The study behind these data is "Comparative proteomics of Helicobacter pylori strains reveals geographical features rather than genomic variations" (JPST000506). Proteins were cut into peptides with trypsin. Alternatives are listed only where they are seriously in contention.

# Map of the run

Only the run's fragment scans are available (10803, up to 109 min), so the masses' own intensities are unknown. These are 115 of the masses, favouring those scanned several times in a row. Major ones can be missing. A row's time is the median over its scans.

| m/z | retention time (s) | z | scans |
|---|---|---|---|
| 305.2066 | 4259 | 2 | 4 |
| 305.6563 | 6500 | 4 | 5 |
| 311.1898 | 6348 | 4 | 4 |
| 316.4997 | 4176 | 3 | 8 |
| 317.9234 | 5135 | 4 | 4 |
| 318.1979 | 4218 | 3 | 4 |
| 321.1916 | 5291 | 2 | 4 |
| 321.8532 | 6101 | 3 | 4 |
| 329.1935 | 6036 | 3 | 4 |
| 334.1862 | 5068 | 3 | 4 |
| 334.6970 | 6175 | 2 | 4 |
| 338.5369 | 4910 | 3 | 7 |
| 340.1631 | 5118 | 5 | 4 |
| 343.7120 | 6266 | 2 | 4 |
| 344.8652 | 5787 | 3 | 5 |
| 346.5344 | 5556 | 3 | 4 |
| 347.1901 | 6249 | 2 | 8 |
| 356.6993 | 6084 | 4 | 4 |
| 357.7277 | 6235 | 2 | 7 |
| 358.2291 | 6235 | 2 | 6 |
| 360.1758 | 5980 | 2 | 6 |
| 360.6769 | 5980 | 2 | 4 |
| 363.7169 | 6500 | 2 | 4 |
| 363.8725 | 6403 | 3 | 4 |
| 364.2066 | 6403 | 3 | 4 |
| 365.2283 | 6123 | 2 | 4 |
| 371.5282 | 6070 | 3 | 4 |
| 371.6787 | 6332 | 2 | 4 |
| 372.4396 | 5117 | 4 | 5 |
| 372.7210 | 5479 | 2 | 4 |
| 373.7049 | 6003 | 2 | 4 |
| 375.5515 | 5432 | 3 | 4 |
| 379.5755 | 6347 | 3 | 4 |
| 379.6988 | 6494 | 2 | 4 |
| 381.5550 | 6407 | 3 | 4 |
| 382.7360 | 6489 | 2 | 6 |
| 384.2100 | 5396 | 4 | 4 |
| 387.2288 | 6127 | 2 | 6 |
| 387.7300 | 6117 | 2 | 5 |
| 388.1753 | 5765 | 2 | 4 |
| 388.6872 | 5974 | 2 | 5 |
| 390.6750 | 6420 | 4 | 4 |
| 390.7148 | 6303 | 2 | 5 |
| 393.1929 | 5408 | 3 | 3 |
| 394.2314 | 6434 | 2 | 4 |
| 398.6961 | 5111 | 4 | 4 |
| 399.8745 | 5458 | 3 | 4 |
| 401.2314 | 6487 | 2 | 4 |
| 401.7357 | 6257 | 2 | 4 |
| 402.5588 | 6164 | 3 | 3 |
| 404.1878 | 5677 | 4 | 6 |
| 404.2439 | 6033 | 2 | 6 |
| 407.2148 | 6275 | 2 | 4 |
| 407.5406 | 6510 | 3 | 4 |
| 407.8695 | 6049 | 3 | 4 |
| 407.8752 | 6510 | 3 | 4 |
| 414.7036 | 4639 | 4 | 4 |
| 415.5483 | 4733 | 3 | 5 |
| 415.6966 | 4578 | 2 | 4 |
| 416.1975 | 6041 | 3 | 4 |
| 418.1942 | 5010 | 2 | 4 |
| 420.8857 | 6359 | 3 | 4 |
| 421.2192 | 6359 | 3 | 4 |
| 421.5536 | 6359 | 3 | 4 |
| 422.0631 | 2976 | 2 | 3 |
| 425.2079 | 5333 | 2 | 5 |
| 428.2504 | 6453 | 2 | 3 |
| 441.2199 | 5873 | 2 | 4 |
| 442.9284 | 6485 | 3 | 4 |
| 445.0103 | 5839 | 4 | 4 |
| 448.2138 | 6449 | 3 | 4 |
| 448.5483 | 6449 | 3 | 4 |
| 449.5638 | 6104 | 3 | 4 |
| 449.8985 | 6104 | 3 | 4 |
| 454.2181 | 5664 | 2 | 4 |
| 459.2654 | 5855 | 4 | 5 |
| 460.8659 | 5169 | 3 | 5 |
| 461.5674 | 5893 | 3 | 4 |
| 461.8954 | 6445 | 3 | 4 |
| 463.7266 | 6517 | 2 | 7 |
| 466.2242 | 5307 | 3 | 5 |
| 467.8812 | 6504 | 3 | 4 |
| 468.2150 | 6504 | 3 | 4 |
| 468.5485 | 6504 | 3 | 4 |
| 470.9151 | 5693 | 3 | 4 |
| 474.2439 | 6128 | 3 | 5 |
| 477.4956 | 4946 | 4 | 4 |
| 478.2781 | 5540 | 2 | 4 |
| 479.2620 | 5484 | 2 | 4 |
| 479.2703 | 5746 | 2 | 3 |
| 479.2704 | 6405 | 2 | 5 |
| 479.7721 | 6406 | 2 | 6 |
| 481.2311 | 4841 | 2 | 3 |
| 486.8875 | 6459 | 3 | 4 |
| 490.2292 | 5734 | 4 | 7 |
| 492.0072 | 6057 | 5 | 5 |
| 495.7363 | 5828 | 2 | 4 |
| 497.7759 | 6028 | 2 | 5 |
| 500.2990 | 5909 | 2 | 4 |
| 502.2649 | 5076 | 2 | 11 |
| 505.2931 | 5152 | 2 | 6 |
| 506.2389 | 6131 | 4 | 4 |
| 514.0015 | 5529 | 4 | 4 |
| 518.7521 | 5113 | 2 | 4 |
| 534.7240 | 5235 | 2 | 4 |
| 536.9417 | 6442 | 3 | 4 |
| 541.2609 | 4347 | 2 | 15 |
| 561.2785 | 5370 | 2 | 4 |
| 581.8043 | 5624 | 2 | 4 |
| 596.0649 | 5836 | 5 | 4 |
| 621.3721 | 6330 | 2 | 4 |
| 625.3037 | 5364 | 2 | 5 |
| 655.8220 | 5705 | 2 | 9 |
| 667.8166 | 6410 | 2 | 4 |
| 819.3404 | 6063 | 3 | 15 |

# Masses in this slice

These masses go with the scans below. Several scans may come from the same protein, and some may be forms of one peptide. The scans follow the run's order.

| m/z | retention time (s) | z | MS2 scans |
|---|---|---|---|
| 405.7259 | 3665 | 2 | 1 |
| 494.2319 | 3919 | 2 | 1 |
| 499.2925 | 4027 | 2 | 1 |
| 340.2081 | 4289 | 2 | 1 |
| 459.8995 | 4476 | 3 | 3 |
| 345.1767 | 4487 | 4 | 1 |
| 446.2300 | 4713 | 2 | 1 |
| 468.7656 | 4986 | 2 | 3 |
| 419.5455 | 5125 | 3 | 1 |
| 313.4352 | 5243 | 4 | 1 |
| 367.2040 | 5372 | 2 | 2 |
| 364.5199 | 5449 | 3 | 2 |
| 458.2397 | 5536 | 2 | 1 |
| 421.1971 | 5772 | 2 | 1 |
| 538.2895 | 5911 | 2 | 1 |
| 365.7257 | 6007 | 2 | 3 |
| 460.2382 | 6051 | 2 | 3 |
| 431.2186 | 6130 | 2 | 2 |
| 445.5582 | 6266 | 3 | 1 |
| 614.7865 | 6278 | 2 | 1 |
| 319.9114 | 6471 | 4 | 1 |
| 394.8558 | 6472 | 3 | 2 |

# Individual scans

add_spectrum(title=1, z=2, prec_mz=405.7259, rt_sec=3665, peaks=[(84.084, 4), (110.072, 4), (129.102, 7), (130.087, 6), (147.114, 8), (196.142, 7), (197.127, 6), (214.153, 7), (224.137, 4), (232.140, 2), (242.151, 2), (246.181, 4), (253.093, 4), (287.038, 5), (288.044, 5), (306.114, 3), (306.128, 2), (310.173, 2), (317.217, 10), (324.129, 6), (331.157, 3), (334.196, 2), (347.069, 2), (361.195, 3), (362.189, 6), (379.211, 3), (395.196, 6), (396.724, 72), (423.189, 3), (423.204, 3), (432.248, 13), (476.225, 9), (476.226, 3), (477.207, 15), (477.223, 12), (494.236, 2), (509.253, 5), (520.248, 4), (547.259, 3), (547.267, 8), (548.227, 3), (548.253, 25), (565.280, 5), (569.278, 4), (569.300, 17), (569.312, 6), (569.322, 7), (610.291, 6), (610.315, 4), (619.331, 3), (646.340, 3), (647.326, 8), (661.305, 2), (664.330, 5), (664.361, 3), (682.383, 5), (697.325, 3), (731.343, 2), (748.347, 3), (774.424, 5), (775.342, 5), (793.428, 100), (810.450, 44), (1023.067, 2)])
Peaks accounted for: 396.724 precursor-18(2+), 810.450 precursor, 548.253 b5-17, 569.300 y5, 477.207 b4-17, 432.248 y4, 317.217 y3, 476.225 b4-18, 147.114 y1, 647.326 b6-17, 214.153 a2, 129.102 y1-18, 362.189 b3-17, 324.129 internal HDA, 130.087 y1-17, 664.330 b6, 682.383 y6, 565.280 b5, 246.181 y2, 224.137 b2-18, 253.093 internal HD, 110.072 imm H, 379.211 b3, 646.340 b6-18, 547.259 b5-18, 361.195 b3-18, 242.151 b2, 494.236 b4
Best hit: QLHDAVK
Certainty: firm, 99%
Alternatives: none close
From: Chaperonin GroEL (groEL, P42383)

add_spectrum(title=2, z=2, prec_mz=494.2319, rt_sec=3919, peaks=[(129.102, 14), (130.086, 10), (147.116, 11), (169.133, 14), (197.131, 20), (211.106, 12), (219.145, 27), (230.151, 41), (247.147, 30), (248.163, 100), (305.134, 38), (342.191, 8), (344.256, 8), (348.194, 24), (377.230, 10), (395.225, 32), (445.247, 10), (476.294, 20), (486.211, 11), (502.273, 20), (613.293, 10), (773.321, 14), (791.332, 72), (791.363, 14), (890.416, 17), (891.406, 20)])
Peaks accounted for: 348.194 y4, 197.131 b2, 502.273 y6, 890.416 y9, 129.102 y1-18, 169.133 a2, 147.116 y1, 486.211 b4, 130.086 y1-17, 445.247 y5
Best hit: PVC(cam)EGPGGSK
Certainty: firm, 99%
Alternatives: none close
From: Formamidase (amiF, O25836)

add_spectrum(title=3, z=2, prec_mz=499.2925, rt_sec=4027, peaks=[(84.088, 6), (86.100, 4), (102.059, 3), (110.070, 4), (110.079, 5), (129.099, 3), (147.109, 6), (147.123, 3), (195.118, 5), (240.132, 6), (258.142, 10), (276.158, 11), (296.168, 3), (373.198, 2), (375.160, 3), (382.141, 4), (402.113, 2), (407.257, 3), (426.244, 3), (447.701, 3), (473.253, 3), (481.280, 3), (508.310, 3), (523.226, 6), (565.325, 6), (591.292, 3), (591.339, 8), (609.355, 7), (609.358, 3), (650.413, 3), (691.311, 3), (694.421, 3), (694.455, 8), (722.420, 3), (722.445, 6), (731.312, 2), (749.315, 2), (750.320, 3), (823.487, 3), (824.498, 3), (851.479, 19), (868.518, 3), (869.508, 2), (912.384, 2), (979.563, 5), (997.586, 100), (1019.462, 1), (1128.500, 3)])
Peaks accounted for: 997.586 precursor, 851.479 b7, 276.158 y2, 258.142 y2-18, 591.339 y5, 609.355 b5, 110.070 imm H, 86.100 imm L/I, 296.168 y5(2+), 722.420 b6, 473.253 y4-17, 823.487 y7-18, 407.257 b3, 426.244 b7(2+), 508.310 b4
Best hit: RLHTTIEK
Certainty: fair, 80%
Alternatives: none close
From: ATP-dependent protease ATPase subunit HslU (hslU, A0AAE7ARV1), if the peptide is right

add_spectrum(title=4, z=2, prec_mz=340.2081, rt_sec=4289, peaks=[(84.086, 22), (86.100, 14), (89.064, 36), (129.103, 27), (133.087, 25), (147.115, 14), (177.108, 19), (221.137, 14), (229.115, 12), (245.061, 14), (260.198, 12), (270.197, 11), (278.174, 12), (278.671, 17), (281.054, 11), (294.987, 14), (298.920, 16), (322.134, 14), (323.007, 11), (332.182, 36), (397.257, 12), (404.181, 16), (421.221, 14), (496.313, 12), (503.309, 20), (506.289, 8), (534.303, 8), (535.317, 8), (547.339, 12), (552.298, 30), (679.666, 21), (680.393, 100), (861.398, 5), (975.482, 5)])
Peaks accounted for: none made
Best hit: not identified

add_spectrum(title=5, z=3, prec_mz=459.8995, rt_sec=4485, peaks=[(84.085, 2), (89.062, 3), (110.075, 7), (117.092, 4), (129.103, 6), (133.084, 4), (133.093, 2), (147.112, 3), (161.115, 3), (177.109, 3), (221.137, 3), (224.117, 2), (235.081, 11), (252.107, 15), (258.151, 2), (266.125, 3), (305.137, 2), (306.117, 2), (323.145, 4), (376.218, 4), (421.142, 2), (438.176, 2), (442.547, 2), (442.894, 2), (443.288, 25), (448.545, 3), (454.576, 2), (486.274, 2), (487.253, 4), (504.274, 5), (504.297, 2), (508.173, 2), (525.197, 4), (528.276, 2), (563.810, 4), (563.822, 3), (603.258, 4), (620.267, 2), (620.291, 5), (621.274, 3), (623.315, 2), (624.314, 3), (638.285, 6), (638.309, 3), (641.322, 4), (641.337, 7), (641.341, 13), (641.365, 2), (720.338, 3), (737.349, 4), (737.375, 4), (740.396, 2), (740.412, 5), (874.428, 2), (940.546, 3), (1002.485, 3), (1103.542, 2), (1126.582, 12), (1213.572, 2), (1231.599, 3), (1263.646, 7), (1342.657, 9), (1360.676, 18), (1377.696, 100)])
Peaks accounted for: 252.107 b2, 1126.582 y10, 235.081 b2-17, 641.337 y5, 1263.646 y11, 129.103 y1-18, 638.285 b6, 504.274 y4, 740.412 y6, 737.349 b7, 487.253 y4-17, 525.197 b5, 323.145 b3, 376.218 y3, 621.274 b6-17, 1002.485 b9, 147.112 y1, 1231.599 b11, 720.338 b7-17, 624.314 y5-17, 623.315 y5-18, 620.267 b6-18, 486.274 y4-18, 224.117 a2, 421.142 b4-17, 438.176 b4, 1103.542 b10, 306.117 b3-17, 528.276 y9(2+), 874.428 b8, 305.137 b3-18, 1213.572 b11-18, 508.173 b5-17
Best hit: NHADSLVHQTQK
Certainty: firm, 99%
Alternatives: none close
From: a variant or close relative of Chaperone protein DnaK (dnaK, P55994)

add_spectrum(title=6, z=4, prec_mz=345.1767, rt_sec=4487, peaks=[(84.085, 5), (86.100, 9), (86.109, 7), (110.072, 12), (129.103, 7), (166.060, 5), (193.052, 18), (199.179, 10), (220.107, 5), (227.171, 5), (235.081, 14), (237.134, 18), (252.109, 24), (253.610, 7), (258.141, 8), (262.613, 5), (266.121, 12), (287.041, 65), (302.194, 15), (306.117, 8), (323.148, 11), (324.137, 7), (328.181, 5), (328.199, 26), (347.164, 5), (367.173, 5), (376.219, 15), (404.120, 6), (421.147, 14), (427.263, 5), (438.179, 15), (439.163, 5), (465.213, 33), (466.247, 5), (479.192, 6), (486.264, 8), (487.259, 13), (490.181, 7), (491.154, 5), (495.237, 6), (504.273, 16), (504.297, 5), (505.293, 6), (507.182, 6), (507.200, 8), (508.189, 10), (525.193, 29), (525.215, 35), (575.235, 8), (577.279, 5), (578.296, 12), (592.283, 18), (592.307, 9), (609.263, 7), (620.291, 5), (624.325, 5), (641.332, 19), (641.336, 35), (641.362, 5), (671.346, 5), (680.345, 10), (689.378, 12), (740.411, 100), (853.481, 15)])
Same neutral mass as scan 5, at another charge and at about the same time. The peaks in common include scan 5's b2, b3, b4, y3, y4, y5 and y6.
Peaks accounted for: 740.411 y6, 525.215 b5, 641.336 y5, 252.109 b2, 237.134 internal VH, 504.273 y4, 853.481 y7, 376.219 y3, 438.179 b4, 235.081 b2-17, 421.147 b4-17, 487.259 y4-17, 110.072 imm H, 323.148 b3, 306.117 b3-17, 507.200 b5-18, 258.141 y2-17, 486.264 y4-18, 129.103 y1-18, 367.173 internal HQT
Best hit: NHADSLVHQTQK
Certainty: firm, 99%
Alternatives: none close
From: a variant or close relative of Chaperone protein DnaK (dnaK, P55994)

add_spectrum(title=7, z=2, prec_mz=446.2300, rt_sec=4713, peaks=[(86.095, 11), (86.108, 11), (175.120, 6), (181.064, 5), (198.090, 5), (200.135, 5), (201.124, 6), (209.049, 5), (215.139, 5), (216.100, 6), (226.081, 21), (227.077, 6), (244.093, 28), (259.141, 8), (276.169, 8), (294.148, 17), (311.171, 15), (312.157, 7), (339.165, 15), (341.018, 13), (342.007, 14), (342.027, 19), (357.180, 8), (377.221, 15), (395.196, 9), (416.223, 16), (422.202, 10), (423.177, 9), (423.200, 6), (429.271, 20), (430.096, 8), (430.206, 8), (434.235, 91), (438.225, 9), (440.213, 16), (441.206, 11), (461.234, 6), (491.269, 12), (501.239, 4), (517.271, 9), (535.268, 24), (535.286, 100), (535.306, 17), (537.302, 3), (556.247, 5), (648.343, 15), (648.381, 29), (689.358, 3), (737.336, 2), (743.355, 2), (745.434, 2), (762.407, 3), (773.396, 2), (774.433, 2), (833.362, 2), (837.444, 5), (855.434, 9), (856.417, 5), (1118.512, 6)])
Peaks accounted for: 535.286 y5, 434.235 y4, 648.381 y6, 244.093 b2, 226.081 b2-18, 416.223 y4-18, 440.213 b4-18, 339.165 b3-18, 377.221 y3, 86.095 imm L/I, 441.206 b4-17, 517.271 y5-18, 357.180 b3, 276.169 y2, 259.141 y2-17, 175.120 y1, 216.100 a2, 215.139 internal IT, 762.407 y7
Best hit: ENITGTTR
Certainty: firm, 99%
Alternatives: none close
From: Chemotaxis protein CheV3 (cheV3, O25154)

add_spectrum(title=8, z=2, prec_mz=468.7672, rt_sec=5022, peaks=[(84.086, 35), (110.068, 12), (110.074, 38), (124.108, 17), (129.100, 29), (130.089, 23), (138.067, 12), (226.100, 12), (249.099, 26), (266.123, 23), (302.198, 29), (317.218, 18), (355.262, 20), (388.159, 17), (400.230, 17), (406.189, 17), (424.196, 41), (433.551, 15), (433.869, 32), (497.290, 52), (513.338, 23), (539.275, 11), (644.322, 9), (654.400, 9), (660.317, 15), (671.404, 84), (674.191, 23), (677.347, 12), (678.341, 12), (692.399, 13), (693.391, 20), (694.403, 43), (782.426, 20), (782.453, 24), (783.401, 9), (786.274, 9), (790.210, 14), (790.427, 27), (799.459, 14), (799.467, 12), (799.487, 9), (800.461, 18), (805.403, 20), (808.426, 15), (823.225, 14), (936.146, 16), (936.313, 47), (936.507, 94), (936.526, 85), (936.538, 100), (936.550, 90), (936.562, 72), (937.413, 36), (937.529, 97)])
Peaks accounted for: 936.526 precursor, 671.404 y7, 424.196 b4, 790.427 b8, 249.099 b2-17, 782.453 y8-17, 266.123 b2, 513.338 y5, 317.218 y3, 400.230 y8(2+), 406.189 b4-18, 660.317 b7-17, 677.347 b7, 799.467 y8
Best hit: HQGTPVGLK
Certainty: firm, 99%
Alternatives: none close
From: Large ribosomal subunit protein bL25 (rplY, P56078)

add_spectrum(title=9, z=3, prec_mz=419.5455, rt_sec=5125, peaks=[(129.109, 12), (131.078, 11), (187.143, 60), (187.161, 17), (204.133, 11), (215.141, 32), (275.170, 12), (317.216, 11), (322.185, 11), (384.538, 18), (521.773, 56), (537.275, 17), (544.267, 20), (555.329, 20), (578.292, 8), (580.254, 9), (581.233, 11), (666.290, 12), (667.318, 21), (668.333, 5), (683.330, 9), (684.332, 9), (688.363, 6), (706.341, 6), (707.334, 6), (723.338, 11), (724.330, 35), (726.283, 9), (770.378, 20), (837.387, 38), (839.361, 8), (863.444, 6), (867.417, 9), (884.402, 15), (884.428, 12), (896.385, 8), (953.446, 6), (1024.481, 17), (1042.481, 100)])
Peaks accounted for: 1042.481 y10, 187.143 a2, 215.141 b2, 770.378 y7, 1024.481 y10-18, 884.428 y8, 317.216 y3, 204.133 y2, 578.292 y11(2+)
Best hit: TISANSDHNIGK
Certainty: firm, 99%
Alternatives: none close
From: Chaperonin GroEL (groEL, P42383)

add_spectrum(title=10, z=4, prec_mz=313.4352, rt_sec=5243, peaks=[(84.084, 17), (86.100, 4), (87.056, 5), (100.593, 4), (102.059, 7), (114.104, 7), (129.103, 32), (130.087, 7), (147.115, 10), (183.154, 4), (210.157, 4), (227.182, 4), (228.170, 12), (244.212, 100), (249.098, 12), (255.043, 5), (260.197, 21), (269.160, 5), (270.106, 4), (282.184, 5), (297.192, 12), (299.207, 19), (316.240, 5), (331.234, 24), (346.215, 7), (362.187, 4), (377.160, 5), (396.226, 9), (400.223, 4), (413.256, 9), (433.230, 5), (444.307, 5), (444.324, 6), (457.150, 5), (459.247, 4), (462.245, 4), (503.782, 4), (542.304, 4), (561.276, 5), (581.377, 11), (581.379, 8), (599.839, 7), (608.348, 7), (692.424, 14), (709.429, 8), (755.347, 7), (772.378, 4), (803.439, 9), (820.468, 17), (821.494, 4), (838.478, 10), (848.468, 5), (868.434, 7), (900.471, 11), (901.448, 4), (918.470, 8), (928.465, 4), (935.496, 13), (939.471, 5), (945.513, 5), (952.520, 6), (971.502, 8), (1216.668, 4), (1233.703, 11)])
Peaks accounted for: 129.103 y1-18, 331.234 y3, 260.197 y2, 299.207 b3, 820.468 y7-18, 935.496 y8-17, 228.170 b2, 581.377 y5, 838.478 y7, 147.115 y1, 413.256 b4, 396.226 b4-17, 709.429 y6, 130.087 y1-17, 952.520 y8, 444.324 y4, 282.184 b3-17, 87.056 imm N, 210.157 b2-18, 542.304 b5
Best hit: KVANEQHIALK
Certainty: firm, 99%
Alternatives: none close
From: Aminodeoxyfutalosine nucleosidase (BB432_01310, A0AAX0RL35)

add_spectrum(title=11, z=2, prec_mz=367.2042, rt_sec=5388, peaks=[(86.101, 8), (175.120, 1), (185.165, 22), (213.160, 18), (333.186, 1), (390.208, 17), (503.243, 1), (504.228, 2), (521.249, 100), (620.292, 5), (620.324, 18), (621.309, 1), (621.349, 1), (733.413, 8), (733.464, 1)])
Peaks accounted for: 521.249 y5, 185.165 a2, 620.324 y6, 213.160 b2, 390.208 y4, 504.228 y5-17, 175.120 y1, 333.186 y3, 503.243 y5-18
Best hit: IVMGSAR
Certainty: firm, 99%
Alternatives: none close
From: Large ribosomal subunit protein uL11 (rplK, P66052)

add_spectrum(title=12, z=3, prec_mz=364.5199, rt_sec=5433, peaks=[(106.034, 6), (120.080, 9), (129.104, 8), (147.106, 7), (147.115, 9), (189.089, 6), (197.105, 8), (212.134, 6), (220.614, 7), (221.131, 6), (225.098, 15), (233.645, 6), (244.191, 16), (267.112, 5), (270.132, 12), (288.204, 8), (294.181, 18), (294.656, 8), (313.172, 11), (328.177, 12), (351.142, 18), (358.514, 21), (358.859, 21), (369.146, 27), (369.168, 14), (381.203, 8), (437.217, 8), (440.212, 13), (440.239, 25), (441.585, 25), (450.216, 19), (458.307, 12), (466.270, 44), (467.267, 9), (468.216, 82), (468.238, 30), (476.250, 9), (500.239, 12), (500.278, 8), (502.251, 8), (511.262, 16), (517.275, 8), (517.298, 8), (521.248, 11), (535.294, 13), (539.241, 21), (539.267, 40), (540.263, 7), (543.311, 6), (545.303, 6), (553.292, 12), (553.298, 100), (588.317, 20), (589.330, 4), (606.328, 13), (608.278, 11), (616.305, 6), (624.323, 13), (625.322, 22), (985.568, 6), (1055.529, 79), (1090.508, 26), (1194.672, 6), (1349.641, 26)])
Peaks accounted for: 553.298 y5, 468.216 b5, 466.270 y4, 539.267 b6, 369.146 b4, 358.514 precursor-18(3+), 450.216 b5-18, 351.142 b4-18, 294.181 y2, 511.262 a6, 225.098 b2, 606.328 y6-18, 535.294 y5-18, 624.323 y6, 270.132 b6(2+), 521.248 b6-18, 608.278 b7-18, 147.115 y1, 120.080 imm F, 197.105 a2, 129.104 y1-18, 189.089 internal ST
Best hit: SHSGVASTAFK
Certainty: firm, 99%
Alternatives: none close
From: a variant or close relative of Aspartokinase (DB721_06435, A0A7Z6SR73)

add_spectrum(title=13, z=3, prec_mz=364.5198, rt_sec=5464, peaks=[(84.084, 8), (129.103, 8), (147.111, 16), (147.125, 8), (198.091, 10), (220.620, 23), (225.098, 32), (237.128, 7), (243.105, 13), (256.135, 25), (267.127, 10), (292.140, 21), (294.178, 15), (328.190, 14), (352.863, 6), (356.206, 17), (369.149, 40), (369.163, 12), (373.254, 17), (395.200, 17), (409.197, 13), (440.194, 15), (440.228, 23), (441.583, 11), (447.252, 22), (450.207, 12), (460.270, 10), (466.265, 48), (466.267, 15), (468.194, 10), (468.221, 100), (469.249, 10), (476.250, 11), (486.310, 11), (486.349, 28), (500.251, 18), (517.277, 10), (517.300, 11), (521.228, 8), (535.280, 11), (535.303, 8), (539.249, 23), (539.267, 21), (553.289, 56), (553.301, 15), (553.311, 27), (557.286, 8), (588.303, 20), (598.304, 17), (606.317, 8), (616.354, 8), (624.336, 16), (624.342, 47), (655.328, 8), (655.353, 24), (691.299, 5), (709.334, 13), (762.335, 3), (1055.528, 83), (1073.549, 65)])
The same precursor as scan 12. Recurring here: scan 12's b2, b4, b5, y1, y2, y4, y5 and y6.
Peaks accounted for: 468.221 b5, 466.265 y4, 369.149 b4, 225.098 b2, 539.249 b6, 147.111 y1, 624.336 y6, 294.178 y2, 553.301 y5, 709.334 b8-18, 450.207 b5-18, 535.280 y5-18, 129.103 y1-18, 606.317 y6-18
Best hit: SHSGVASTAFK
Certainty: firm, 99%
Alternatives: none close
From: a variant or close relative of Aspartokinase (DB721_06435, A0A7Z6SR73)

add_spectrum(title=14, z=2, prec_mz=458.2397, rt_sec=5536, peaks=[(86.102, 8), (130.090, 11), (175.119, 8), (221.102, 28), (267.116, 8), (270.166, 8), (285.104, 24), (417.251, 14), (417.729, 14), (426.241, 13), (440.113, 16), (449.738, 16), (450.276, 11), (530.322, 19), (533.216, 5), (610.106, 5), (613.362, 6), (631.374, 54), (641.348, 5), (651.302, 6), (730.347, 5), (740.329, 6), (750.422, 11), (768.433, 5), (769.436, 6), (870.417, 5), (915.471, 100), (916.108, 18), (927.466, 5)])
Peaks accounted for: 915.471 precursor, 631.374 y5, 221.102 b2-64, 285.104 b2, 530.322 y4, 417.251 y3, 426.241 precursor-64(2+), 750.422 y6-18, 175.119 y1, 613.362 y5-18, 768.433 y6
Best hit: M(ox)HTLIER
Certainty: firm, 99%
Alternatives: none close
From: Phenylalanine--tRNA ligase alpha subunit (pheS, P56146)

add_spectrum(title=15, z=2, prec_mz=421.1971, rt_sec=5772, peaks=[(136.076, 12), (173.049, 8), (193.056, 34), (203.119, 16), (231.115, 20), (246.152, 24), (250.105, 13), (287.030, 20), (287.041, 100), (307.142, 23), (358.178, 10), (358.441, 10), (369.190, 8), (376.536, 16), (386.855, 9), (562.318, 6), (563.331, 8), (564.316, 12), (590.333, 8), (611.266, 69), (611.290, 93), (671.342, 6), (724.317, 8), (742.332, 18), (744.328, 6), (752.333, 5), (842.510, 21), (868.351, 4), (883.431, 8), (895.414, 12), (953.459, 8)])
Peaks accounted for: 611.290 y5, 246.152 y2, 231.115 b2, 742.332 y6, 203.119 a2, 136.076 imm Y, 724.317 y6-18
Best hit: VMYSDAR
Certainty: good, 90%
Alternatives: none close
From: Outer membrane beta-barrel protein HofD (hofD, A0A518YFP5)

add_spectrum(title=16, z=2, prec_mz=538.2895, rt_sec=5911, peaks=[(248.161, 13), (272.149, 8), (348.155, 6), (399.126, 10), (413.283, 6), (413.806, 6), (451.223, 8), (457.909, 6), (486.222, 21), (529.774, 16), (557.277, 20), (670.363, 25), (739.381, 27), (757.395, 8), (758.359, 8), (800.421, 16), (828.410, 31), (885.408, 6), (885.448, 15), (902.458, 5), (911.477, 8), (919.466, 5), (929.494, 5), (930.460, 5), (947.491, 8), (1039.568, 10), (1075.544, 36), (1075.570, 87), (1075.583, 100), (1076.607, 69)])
Peaks accounted for: 1075.570 precursor, 828.410 b8, 739.381 b7-18, 670.363 b6, 486.222 b4, 557.277 b5, 529.774 precursor-17(2+), 248.161 y2, 757.395 b7, 919.466 y9, 902.458 y9-17
Best hit: RVDDALSATK
Certainty: firm, 99%
Alternatives: none close
From: Chaperonin GroEL (groEL, P42383)

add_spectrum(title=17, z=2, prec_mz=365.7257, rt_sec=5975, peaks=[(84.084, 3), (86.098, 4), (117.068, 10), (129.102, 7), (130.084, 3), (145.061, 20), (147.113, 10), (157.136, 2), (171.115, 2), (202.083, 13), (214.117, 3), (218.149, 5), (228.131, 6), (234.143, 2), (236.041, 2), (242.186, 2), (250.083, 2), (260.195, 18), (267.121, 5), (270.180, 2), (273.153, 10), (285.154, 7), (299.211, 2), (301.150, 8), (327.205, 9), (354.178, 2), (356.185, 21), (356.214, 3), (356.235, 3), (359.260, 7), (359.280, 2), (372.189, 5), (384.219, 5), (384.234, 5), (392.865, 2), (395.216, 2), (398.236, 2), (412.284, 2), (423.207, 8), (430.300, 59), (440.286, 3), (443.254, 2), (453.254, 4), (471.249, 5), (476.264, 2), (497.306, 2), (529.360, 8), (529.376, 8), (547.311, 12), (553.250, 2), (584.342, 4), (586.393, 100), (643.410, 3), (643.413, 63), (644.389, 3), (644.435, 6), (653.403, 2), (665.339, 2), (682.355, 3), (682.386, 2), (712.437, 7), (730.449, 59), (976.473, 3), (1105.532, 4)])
Peaks accounted for: 586.393 y6, 643.413 y7, 730.449 precursor, 430.300 y4, 145.061 b2, 260.195 y2, 202.083 b3, 117.068 a2, 147.113 y1, 273.153 a4, 301.150 b4, 529.376 y5, 129.102 y1-18, 359.260 y3, 285.154 internal GGVA, 471.249 b6, 372.189 b5, 86.098 imm L/I, 453.254 b6-18, 584.342 b7, 130.084 y1-17, 214.117 internal GGV, 242.186 y2-18, 354.178 b5-18, 270.180 internal VAV, 171.115 internal VA
Best hit: SGGVAVIK
Certainty: firm, 99%
Alternatives: none close
From: Chaperonin GroEL (groEL, P42383)

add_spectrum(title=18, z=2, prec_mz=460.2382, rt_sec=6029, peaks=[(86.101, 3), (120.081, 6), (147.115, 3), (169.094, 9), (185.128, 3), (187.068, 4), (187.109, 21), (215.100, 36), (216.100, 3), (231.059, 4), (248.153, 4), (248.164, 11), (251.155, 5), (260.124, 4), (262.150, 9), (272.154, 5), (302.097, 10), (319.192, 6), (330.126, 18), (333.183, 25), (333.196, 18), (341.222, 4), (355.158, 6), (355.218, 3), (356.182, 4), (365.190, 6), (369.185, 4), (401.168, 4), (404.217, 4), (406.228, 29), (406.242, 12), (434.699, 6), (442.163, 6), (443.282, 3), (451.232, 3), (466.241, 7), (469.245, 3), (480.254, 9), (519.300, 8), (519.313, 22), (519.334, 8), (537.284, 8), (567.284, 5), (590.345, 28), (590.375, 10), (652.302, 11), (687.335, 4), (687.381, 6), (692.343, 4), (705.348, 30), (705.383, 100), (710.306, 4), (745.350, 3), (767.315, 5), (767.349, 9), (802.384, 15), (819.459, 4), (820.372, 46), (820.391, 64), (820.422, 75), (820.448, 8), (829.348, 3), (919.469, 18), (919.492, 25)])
Compared with scan 16, this peptide measures about 156.10 Da lighter. The peaks in common include that scan's y2. Shifted by that mass: scan 16's b4 to 330.126 (b3 here), b5 to 401.168 (b4 here).
Peaks accounted for: 705.383 y7, 820.391 y8, 215.100 b2, 406.228 y4, 590.345 y6, 519.313 y5, 187.109 a2, 919.469 precursor, 330.126 b3, 802.384 y8-18, 248.164 y2, 302.097 internal DDA, 319.192 y3, 251.155 y5-18(2+), 187.068 internal DA, 260.124 internal SAT, 401.168 b4, 231.059 internal DD, 451.232 precursor-18(2+), 147.115 y1, 185.128 internal AL
Best hit: VDDALSATK
Certainty: firm, 99%
Alternatives: none close
From: Chaperonin GroEL (groEL, P42383)

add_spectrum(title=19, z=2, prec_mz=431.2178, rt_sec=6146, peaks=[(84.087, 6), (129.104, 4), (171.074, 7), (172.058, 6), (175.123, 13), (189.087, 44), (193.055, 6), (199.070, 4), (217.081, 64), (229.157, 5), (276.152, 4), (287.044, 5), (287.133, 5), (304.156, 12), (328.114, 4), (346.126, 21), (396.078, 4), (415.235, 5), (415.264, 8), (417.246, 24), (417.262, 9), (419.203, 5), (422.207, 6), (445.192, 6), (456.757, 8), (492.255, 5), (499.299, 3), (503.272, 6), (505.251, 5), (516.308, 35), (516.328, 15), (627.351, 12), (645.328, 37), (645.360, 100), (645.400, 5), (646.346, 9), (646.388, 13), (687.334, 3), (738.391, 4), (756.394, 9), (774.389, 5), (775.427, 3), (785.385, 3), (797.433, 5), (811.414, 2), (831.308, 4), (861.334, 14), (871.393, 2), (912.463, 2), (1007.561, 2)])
Peaks accounted for: 645.360 y5, 217.081 b2, 189.087 a2, 516.308 y4, 417.246 y3, 346.126 b3, 627.351 y5-18, 304.156 y2, 756.394 y6-18, 422.207 precursor-18(2+), 445.192 b4, 287.133 y2-17, 774.389 y6, 328.114 b3-18, 199.070 b2-18
Best hit: SEEVLER
Certainty: good, 95%
Alternatives: none close
From: UDP-N-acetylmuramoylalanine--D-glutamate ligase (murD, O25236)

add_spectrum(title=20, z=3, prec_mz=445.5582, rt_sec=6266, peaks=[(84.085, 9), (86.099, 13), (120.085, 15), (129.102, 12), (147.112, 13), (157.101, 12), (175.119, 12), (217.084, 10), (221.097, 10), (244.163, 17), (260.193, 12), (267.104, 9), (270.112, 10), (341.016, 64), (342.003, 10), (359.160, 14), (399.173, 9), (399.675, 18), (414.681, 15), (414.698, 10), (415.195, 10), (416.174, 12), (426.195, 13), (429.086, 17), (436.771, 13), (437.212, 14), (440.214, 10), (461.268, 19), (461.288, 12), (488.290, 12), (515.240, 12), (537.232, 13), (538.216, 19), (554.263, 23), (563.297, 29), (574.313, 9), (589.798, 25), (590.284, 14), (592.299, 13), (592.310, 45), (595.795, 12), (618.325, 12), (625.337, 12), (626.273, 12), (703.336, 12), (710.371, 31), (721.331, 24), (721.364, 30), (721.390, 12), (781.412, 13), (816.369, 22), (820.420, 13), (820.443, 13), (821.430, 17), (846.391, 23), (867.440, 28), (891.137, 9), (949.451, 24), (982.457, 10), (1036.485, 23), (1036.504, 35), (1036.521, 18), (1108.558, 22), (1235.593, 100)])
Peaks accounted for: 1235.593 y11, 592.310 y4, 1036.504 y8, 721.364 y5, 589.798 y10(2+), 949.451 y7, 554.263 y9(2+), 461.268 y3, 820.420 y6, 147.112 y1, 703.336 y5-18, 515.240 b6, 129.102 a2, 574.313 y4-18
Best hit: VGAASEVEMK(cam)EK
Certainty: tentative, 60%
Alternatives: VGAASEVEMKE(cam)K (speculative, 15%)
Localization is not certain.
From: Chaperonin GroEL (groEL, P42383), if the peptide is right

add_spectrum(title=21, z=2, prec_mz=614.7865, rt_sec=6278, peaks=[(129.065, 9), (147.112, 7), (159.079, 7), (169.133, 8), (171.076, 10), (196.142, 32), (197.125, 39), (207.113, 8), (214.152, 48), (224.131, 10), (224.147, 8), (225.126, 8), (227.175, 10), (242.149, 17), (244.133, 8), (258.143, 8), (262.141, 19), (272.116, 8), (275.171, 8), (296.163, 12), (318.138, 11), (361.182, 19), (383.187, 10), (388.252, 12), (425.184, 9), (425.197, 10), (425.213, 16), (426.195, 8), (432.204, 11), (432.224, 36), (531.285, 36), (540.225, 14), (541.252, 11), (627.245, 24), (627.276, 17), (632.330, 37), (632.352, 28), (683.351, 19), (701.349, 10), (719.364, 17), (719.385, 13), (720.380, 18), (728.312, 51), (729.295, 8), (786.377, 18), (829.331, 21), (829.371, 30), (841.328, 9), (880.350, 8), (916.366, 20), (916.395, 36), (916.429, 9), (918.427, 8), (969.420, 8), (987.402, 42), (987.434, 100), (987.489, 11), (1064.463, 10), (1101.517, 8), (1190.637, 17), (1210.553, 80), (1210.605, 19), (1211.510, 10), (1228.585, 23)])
Peaks accounted for: 987.434 y9, 728.312 y6, 214.152 a2, 916.395 y8, 829.371 y7, 262.141 y2, 786.377 b8-18, 242.149 b2, 540.225 y4, 296.163 b3-17, 383.187 b4-17, 1064.463 b10-18, 425.197 y3, 969.420 y9-18, 225.126 b2-17, 244.133 y2-18, 147.112 y1
Best hit: QIASTTSDYDK
Certainty: firm, 99%
Alternatives: none close
From: Chaperonin GroEL (groEL, P42383)

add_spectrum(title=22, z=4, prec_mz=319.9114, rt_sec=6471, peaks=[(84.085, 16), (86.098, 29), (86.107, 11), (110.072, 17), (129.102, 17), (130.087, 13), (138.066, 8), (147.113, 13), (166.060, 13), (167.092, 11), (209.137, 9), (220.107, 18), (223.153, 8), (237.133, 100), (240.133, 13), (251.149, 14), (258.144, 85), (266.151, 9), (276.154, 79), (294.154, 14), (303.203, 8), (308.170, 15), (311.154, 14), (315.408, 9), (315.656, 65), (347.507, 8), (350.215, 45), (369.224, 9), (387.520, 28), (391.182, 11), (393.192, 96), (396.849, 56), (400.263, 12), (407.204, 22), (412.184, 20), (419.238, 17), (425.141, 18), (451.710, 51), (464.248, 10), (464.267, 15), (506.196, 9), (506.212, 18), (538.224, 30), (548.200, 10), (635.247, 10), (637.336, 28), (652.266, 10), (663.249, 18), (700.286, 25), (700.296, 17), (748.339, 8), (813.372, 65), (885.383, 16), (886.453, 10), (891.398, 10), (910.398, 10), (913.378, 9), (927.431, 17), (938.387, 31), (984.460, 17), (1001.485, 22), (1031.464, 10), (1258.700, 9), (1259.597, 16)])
Peaks accounted for: 237.133 b2, 393.192 y9(3+), 258.144 y2-18, 276.154 y2, 315.656 precursor-17(4+), 813.372 y6, 350.215 b3, 538.224 internal LH(cam)DD, 86.098 imm L/I, 700.286 y5, 1001.485 b8, 506.212 y4, 425.141 internal H(cam)DD, 984.460 b8-17, 110.072 imm H, 129.102 y1-18, 927.431 y7, 308.170 internal LH(cam), 464.267 b4, 251.149 internal HL, 130.087 y1-17, 147.113 y1, 391.182 y3, 910.398 y7-17, 886.453 b7, 315.408 precursor-18(4+), 209.137 a2, 347.507 y8(3+), 223.153 internal HL-28
Best hit: VHLNLH(cam)DDEK
Certainty: good, 90%
Alternatives: none close
From: Chaperonin GroEL (groEL, P42383)

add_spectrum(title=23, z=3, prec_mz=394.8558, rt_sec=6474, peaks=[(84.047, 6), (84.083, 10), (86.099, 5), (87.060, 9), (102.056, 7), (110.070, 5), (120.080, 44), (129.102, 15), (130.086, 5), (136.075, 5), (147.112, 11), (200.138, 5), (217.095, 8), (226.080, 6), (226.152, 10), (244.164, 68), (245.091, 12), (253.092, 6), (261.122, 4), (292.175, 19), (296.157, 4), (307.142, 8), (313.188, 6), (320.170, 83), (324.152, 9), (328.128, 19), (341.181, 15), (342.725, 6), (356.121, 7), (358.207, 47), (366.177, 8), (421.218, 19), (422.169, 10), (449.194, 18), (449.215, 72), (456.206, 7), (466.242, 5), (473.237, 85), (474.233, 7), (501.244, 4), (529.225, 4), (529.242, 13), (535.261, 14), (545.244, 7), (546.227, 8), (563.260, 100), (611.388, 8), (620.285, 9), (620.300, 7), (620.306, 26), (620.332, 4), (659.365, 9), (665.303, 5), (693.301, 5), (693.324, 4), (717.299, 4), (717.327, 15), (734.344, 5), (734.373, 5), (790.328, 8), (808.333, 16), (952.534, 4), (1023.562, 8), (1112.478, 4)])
Peaks accounted for: 563.260 b4, 473.237 y4, 320.170 b2, 449.215 b3, 244.164 y2, 358.207 y3, 120.080 imm F, 620.306 y5, 292.175 a2, 421.218 a3, 808.333 b6-17, 129.102 y1-18, 717.327 y6-17, 341.181 y3-17, 535.261 a4, 147.112 y1, 226.152 y2-18, 546.227 b4-17, 545.244 b4-18, 102.056 imm E, 456.206 y4-17, 136.075 imm Y, 130.086 y1-17, 734.344 y6, 693.301 b5-17
Best hit: RYENFDNPK
Certainty: firm, 99%
Alternatives: none close
From: Threonine synthase (thrC, O24924)

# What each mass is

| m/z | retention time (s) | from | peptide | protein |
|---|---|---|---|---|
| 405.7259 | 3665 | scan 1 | QLHDAVK | groEL |
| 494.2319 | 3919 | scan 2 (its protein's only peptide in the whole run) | PVC(cam)EGPGGSK | amiF (rests on one peptide) |
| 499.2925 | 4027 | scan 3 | RLHTTIEK (uncertain) | hslU, if the peptide is right |
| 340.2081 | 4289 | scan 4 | unassigned | - |
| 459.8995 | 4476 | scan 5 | NHADSLVHQTQK | a variant or close relative of dnaK |
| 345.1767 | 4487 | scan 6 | NHADSLVHQTQK | a variant or close relative of dnaK |
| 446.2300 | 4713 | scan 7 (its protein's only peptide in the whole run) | ENITGTTR | cheV3 (rests on one peptide) |
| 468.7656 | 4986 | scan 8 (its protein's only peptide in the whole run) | HQGTPVGLK | rplY (rests on one peptide) |
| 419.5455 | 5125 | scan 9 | TISANSDHNIGK | groEL |
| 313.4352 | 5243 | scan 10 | KVANEQHIALK | Aminodeoxyfutalosine nucleosidase (A0AAX0RL35) |
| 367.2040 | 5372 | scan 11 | IVMGSAR | rplK |
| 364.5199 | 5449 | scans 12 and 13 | SHSGVASTAFK | a variant or close relative of Aspartokinase (A0A7Z6SR73) |
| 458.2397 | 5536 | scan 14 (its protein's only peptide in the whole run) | M(ox)HTLIER | pheS (rests on one peptide) |
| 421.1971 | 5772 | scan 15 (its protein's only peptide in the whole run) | VMYSDAR | hofD (rests on one peptide) |
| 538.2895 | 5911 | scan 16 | RVDDALSATK | groEL |
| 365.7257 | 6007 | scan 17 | SGGVAVIK | groEL |
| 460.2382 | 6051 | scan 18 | VDDALSATK | groEL |
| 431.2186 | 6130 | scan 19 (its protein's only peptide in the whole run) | SEEVLER | murD (rests on one peptide) |
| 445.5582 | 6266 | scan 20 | VGAASEVEMK(cam)EK (uncertain) | groEL, if the peptide is right |
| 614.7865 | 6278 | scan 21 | QIASTTSDYDK | groEL |
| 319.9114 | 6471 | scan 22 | VHLNLH(cam)DDEK | groEL |
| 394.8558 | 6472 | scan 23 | RYENFDNPK | thrC |

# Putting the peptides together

- Scans 1, 9, 16, 17, 18, 21 and 22: 7 peptides of Chaperonin GroEL (groEL, P42383). These scans cover residues 21-27, 148-159, 351-361, 372-379, 394-403 and 425-434 of its 546 residues. Scan 20 may belong here too.